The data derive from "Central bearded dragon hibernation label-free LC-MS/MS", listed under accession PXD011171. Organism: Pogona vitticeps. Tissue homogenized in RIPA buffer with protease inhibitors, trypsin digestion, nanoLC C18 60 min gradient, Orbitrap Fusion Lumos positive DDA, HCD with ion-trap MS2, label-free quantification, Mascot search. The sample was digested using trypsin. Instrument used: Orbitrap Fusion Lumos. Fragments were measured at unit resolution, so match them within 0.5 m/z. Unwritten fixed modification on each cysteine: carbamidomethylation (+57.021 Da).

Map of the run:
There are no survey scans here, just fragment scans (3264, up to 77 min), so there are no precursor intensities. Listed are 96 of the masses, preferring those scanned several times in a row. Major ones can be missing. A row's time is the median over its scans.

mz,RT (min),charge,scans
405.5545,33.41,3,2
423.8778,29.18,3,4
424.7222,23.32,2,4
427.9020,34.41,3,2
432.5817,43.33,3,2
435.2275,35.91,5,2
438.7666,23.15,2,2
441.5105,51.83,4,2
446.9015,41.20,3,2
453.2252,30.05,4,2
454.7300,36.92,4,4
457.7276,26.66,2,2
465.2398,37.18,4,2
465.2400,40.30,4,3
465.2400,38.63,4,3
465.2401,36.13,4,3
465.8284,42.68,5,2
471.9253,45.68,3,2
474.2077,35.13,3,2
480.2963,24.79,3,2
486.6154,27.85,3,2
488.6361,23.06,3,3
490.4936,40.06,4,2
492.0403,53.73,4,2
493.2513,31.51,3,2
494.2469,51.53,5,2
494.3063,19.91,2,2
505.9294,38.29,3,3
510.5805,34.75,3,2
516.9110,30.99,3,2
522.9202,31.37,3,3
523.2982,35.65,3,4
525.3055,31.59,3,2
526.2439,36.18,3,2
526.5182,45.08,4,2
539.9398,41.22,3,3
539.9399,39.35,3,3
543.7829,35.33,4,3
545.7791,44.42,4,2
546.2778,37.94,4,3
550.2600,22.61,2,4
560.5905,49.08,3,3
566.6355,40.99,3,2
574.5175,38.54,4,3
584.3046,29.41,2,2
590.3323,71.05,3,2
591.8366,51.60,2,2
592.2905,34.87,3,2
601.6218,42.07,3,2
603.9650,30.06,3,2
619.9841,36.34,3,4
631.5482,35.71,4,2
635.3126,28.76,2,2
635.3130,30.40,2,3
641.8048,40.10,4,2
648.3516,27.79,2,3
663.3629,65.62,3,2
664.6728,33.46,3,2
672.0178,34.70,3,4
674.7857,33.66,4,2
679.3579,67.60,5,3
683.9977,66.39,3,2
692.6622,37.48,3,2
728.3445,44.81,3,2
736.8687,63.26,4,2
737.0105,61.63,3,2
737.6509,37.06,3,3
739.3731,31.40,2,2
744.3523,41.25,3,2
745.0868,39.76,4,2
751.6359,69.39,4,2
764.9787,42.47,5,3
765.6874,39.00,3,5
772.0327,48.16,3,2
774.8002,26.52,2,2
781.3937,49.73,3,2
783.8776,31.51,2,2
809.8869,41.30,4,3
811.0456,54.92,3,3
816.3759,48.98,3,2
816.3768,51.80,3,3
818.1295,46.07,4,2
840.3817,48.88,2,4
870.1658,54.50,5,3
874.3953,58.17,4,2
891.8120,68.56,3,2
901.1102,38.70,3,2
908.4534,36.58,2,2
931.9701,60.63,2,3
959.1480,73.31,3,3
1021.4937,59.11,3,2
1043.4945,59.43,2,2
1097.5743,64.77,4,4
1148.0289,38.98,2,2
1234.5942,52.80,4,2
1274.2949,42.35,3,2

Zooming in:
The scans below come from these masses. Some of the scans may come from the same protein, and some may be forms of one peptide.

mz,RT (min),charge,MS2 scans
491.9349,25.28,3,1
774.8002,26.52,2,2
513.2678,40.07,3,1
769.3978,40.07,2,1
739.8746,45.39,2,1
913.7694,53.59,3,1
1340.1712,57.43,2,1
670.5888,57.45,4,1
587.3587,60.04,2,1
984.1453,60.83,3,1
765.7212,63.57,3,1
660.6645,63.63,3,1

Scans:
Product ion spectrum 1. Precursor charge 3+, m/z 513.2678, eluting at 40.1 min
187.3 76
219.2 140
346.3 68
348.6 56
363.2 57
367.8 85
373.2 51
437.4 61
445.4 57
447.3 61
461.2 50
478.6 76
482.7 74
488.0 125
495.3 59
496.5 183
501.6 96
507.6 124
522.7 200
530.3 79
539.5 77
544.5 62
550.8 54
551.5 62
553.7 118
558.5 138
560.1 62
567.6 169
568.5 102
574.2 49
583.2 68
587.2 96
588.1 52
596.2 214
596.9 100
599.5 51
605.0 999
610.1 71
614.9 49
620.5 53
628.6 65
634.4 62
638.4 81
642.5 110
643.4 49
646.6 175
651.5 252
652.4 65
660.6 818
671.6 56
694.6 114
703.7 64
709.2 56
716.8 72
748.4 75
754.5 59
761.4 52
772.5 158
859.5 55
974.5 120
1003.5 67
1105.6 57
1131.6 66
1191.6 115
What each peak is:
219.2 → y2
445.4 → b4
488.0 → b9++
507.6 → p-H2O+++
530.3 → a5
558.5 → b5
567.6 → b10++
596.2 → b11++
642.5 → b6-NH3
643.4 → b6-NH3 isotope
651.5 → b12-H2O++
660.6 → b12++
716.8 → b13++
754.5 → b7-H2O
772.5 → b7
859.5 → b8
974.5 → b9
1191.6 → b11
Hits:
- TSKKITISDCGQLS 99%

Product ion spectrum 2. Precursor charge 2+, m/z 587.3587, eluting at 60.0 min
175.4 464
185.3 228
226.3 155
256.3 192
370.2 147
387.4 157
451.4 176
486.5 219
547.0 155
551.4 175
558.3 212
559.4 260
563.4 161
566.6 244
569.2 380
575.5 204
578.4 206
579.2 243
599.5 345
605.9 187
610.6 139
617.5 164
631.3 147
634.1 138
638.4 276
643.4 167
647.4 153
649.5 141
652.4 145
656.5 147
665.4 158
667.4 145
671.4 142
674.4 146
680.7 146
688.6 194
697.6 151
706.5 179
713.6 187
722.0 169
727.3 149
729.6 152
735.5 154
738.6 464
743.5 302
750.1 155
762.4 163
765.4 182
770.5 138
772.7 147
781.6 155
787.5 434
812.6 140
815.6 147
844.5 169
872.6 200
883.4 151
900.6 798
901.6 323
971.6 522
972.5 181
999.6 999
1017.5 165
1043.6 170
What each peak is:
175.4 → y1
185.3 → b2
256.3 → b3
387.4 → y3
486.5 → y4
558.3 → b5-NH3
575.5 → b5
578.4 → p-H2O++
599.5 → y5
671.4 → b6-NH3
688.6 → b6
770.5 → b7-NH3
787.5 → b7
900.6 → b8
901.6 → b8 isotope
999.6 → b9
Hits:
- [+42.0106]-AAAYRLVLVR 99%

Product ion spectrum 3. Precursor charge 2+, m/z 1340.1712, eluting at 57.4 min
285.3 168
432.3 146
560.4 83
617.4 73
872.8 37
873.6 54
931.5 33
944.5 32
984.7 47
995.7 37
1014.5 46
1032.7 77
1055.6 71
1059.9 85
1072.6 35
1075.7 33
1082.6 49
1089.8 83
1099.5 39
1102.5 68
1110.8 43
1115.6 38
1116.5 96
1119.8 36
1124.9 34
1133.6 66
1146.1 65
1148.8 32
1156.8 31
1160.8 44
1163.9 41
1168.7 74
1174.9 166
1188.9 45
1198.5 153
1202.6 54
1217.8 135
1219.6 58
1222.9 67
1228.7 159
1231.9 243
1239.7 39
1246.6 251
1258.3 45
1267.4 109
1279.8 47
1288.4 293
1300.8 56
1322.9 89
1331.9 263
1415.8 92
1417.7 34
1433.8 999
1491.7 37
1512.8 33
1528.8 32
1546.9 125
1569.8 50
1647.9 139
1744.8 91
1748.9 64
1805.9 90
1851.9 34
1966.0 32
What each peak is:
285.3 → b2
432.3 → b3
560.4 → b4
617.4 → b5
931.5 → b8
984.7 → y8
1014.5 → b9-H2O
1055.6 → y9
1059.9 → b19++
1115.6 → b10-H2O
1116.5 → b10-NH3
1124.9 → y21++
1133.6 → b10
1168.7 → y10
1174.9 → b21++
1198.5 → y22++
1228.7 → b11-H2O
1239.7 → y11
1246.6 → b11
1415.8 → y13-H2O
1433.8 → y13
1528.8 → y14-H2O
1546.9 → y14
1647.9 → y15
1748.9 → y16
1805.9 → y17
1851.9 → b17
1966.0 → y18
Hits:
- FHFQGPCGTTLPPALARHETELIS 99%

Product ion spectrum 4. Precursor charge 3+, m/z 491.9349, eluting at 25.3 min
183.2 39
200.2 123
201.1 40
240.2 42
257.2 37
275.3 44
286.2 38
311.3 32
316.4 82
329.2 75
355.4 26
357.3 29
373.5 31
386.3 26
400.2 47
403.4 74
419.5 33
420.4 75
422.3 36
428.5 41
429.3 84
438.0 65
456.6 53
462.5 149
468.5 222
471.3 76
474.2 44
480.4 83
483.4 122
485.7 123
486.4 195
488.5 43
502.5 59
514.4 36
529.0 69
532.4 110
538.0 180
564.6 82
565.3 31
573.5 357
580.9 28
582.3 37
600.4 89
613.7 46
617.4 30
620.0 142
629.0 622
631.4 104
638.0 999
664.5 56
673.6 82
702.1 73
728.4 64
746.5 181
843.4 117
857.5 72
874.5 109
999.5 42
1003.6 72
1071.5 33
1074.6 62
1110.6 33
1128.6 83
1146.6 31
What each peak is:
200.2 → y2-H2O
316.4 → y9+++
329.2 → y3-NH3
429.3 → b7++
486.4 → p-H2O+++
564.6 → b10++
600.4 → y6-NH3
617.4 → y6
620.0 → b11-H2O++
629.0 → b11++
728.4 → b6
746.5 → y7
857.5 → b7
999.5 → b9
1128.6 → b10
Hits:
- ELERLSEAAEKAK 85%

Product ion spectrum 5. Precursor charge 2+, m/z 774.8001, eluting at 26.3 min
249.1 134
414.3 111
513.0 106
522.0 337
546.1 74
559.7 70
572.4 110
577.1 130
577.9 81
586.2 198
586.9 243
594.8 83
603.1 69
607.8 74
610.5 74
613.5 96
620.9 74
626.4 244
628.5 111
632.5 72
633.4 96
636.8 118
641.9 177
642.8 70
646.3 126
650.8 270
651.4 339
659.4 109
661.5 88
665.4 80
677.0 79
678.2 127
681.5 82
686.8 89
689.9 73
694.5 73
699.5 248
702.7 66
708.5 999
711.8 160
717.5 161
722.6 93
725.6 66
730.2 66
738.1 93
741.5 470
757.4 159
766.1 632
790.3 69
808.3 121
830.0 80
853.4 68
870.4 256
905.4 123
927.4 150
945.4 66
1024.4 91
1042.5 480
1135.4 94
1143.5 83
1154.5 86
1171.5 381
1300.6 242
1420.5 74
What each peak is:
249.1 → y2
414.3 → b3
522.0 → b9++
626.4 → b5
650.8 → b11++
708.5 → b12++
741.5 → b6
766.1 → p-H2O++
790.3 → y7-H2O
808.3 → y7
853.4 → b7-NH3
870.4 → b7
927.4 → b8
1024.4 → b9-H2O
1042.5 → b9
1135.4 → y10
1143.5 → a10
1154.5 → b10-NH3
1171.5 → b10
1300.6 → b11
1420.5 → y12
Hits:
- KREPDDEGDEEDD 99%

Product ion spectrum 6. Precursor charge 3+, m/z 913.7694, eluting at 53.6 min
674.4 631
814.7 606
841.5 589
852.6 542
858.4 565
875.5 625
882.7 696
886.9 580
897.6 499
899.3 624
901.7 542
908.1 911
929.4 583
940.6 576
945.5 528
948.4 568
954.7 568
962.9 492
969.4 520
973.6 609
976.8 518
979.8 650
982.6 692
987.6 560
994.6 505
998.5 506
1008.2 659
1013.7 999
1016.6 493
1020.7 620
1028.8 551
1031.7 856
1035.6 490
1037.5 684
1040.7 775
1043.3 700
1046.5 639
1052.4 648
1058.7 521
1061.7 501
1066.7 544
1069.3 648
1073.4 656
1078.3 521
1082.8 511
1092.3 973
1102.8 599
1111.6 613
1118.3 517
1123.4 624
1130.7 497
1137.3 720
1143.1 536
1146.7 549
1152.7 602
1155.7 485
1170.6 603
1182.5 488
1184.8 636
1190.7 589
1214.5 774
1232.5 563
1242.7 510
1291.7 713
What each peak is:
674.4 → y6
969.4 → b20++
1092.3 → y21++
1190.7 → y11
1291.7 → y12
Hits:
- GQAGGWTSTESLSSVTSEDGKPAFSPR 75%

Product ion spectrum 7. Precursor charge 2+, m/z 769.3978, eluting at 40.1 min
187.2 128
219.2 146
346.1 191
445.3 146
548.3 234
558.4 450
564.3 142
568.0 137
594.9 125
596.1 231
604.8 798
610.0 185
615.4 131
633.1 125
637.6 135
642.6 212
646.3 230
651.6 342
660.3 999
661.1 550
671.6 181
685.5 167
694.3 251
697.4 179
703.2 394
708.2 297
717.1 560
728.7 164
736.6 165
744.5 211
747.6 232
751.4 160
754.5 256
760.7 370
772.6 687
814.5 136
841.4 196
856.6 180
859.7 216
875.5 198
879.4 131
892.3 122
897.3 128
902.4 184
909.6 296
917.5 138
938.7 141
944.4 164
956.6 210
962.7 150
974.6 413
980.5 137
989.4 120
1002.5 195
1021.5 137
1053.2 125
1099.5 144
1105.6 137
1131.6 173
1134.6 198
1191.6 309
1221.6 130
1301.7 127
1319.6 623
The same neutral mass as scan 1, at another charge and at about the same time. Shared peaks include scan 1's b7, b8, b9, b10++, b11, b12++, b13++ and y2.
What each peak is:
219.2 → y2
445.3 → b4
558.4 → b5
564.3 → y5
568.0 → b10++
660.3 → b12++
717.1 → b13++
754.5 → b7-H2O
760.7 → p-H2O++
772.6 → b7
859.7 → b8
879.4 → y8
956.6 → b9-H2O
974.6 → b9
980.5 → y9
1134.6 → b10
1191.6 → b11
1221.6 → y11
1301.7 → b12-H2O
1319.6 → b12
Hits:
- TSKKITISDCGQLS 99%

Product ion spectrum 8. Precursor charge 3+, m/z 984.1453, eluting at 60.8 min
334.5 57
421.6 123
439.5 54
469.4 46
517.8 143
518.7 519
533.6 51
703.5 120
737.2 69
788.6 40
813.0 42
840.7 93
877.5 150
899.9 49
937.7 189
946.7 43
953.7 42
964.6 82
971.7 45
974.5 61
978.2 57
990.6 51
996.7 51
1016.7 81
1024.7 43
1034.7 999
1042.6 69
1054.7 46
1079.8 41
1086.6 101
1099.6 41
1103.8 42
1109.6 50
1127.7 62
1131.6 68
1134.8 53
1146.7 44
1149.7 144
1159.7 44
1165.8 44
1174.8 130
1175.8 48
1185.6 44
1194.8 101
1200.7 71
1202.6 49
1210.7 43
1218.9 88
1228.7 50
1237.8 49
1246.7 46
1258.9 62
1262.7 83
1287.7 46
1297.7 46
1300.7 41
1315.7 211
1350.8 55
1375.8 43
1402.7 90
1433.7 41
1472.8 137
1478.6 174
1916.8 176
What each peak is:
469.4 → y9++
517.8 → y10++
703.5 → y7
737.2 → y14++
788.6 → b14++
813.0 → y23+++
840.7 → y8
937.7 → y9
971.7 → b9
990.6 → y18++
1016.7 → y10-H2O
1024.7 → b10-H2O
1034.7 → y10
1042.6 → b10
1054.7 → y19++
1131.6 → y11-H2O
1149.7 → y11
1185.6 → b11-NH3
1200.7 → b22-H2O++
1202.6 → b11
1218.9 → y23++
1262.7 → y12
1350.8 → y25++
1375.8 → y13
1472.8 → y14
1478.6 → b13
1916.8 → b17
Hits:
- YSTYSPSGKACFEPLLDPPHGIFGPGR 99%

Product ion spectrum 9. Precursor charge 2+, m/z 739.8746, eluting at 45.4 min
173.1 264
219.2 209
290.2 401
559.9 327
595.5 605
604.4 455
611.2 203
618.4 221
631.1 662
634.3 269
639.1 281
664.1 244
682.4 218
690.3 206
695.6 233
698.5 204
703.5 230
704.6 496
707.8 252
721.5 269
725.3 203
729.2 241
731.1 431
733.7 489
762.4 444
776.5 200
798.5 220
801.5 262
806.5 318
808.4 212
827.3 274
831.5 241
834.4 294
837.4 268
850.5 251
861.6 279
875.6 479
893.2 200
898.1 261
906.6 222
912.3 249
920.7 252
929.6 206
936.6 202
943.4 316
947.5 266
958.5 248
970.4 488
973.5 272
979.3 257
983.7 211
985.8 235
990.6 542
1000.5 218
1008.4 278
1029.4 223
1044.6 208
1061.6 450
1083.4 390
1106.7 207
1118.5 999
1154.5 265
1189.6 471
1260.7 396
What each peak is:
219.2 → b2
290.2 → b3
559.9 → y10++
595.5 → y11++
604.4 → b7
631.1 → y12++
634.3 → y5
704.6 → y13++
731.1 → p-H2O++
762.4 → y6
875.6 → y7
990.6 → y8
1044.6 → y9-NH3
1061.6 → y9
1118.5 → y10
1189.6 → y11
1260.7 → y12
Hits:
- AFAAGADIKEMQAR 99%

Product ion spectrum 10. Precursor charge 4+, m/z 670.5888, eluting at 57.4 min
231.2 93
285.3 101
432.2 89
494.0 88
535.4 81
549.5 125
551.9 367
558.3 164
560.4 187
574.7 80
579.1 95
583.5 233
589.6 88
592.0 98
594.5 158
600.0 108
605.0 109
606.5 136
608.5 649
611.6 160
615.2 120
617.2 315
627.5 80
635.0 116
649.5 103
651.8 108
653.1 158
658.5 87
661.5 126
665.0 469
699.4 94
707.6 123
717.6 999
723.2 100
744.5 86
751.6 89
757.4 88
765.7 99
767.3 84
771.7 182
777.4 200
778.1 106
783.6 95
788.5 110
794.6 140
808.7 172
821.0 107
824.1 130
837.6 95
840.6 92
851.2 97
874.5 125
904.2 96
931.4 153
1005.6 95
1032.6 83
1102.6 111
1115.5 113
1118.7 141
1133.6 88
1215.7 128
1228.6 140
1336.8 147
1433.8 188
Same neutral mass as scan 3, in a different charge state and at about the same time. Shared peaks include scan 3's b2, b3, b4, b5, b8, b10 and y13.
What each peak is:
285.3 → b2
432.2 → b3
560.4 → b4
617.2 → b5
707.6 → y20+++
717.6 → y13++
783.6 → b21+++
874.5 → b7
931.4 → b8
1133.6 → b10
1228.6 → b11-H2O
1336.8 → y12
1433.8 → y13
Hits:
- FHFQGPCGTTLPPALARHETELIS 99%

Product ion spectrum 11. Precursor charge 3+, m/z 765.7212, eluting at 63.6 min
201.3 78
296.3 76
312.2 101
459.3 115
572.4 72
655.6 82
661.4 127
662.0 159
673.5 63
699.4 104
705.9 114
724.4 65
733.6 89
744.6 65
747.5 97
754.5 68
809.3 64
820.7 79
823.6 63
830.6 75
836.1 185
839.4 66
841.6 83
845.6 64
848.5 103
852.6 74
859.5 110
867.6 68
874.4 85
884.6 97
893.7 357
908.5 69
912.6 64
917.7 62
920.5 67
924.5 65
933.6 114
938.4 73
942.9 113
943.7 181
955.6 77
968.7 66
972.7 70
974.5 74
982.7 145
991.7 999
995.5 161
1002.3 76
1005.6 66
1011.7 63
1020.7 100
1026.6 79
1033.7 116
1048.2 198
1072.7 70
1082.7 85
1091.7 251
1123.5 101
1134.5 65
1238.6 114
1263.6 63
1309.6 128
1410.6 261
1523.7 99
What each peak is:
201.3 → b2
296.3 → b3-H2O
655.6 → y12++ or y18-H2O+++
661.4 → y18+++
705.9 → y13++
724.4 → b13++
836.1 → y15++
848.5 → y8
884.6 → y16-H2O++
893.7 → y16++
942.9 → y17++
991.7 → y18++
995.5 → y9
1048.2 → y19++
1082.7 → y20-H2O++
1091.7 → y20++
1123.5 → y10
1238.6 → y11
1309.6 → y12
1410.6 → y13
1523.7 → y14
Hits:
- ISLPVDFITADKFDENANTGK 99%

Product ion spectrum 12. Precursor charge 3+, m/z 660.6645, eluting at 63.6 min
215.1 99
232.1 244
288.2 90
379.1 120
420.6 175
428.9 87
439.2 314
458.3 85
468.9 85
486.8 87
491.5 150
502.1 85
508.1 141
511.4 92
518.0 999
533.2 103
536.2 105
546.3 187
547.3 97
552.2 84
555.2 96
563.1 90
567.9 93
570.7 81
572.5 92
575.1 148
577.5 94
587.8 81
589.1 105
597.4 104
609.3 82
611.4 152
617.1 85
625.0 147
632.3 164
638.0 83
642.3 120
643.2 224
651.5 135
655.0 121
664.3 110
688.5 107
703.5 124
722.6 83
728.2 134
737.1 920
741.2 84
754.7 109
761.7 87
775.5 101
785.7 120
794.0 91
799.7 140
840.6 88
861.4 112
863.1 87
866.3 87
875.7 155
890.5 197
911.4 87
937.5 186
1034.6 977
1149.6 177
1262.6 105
Relative to scan 8, the neutral mass is about 970.44 Da lighter. Recurring here: that scan's y7, y8, y9, y10, y10++, y11 and y14++.
What each peak is:
215.1 → y2-NH3
232.1 → y2 or b2
379.1 → b3
518.0 → y10++
533.2 → y5
570.7 → b10++
655.0 → p-H2O+++
688.5 → y13++
703.5 → y7
737.1 → y14++
840.6 → y8
937.5 → y9
1034.6 → y10
1149.6 → y11
Hits:
- ACFEPLLDPPHGIFGPGR 99%

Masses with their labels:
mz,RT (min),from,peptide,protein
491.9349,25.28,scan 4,ELERLSEAAEKAK,-
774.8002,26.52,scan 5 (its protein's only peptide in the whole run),KREPDDEGDEEDD,ANP32B (rests on one peptide)
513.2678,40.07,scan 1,TSKKITISDCGQLS,PPIA
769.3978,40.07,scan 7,TSKKITISDCGQLS,PPIA
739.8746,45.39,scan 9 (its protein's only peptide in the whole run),AFAAGADIKEMQAR,ECHS1 (rests on one peptide)
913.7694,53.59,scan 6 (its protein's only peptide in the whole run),GQAGGWTSTESLSSVTSEDGKPAFSPR (uncertain),"KANK3, if the peptide is right (rests on one peptide)"
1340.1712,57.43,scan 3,FHFQGPCGTTLPPALARHETELIS,SIRT5
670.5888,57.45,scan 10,FHFQGPCGTTLPPALARHETELIS,SIRT5
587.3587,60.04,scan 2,[+42.0106]-AAAYRLVLVR,PGAM1
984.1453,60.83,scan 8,YSTYSPSGKACFEPLLDPPHGIFGPGR,Heat shock protein beta-7-like (A0A6J0V9B7)
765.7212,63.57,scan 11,ISLPVDFITADKFDENANTGK,PGK1
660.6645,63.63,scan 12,ACFEPLLDPPHGIFGPGR,Heat shock protein beta-7-like (A0A6J0V9B7)

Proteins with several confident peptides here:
- Scans 8 and 12: 2 peptides of Heat shock protein beta-7-like (LOC110089830, A0A6J0V9B7). These scans cover residues 16-42 of its 159 residues.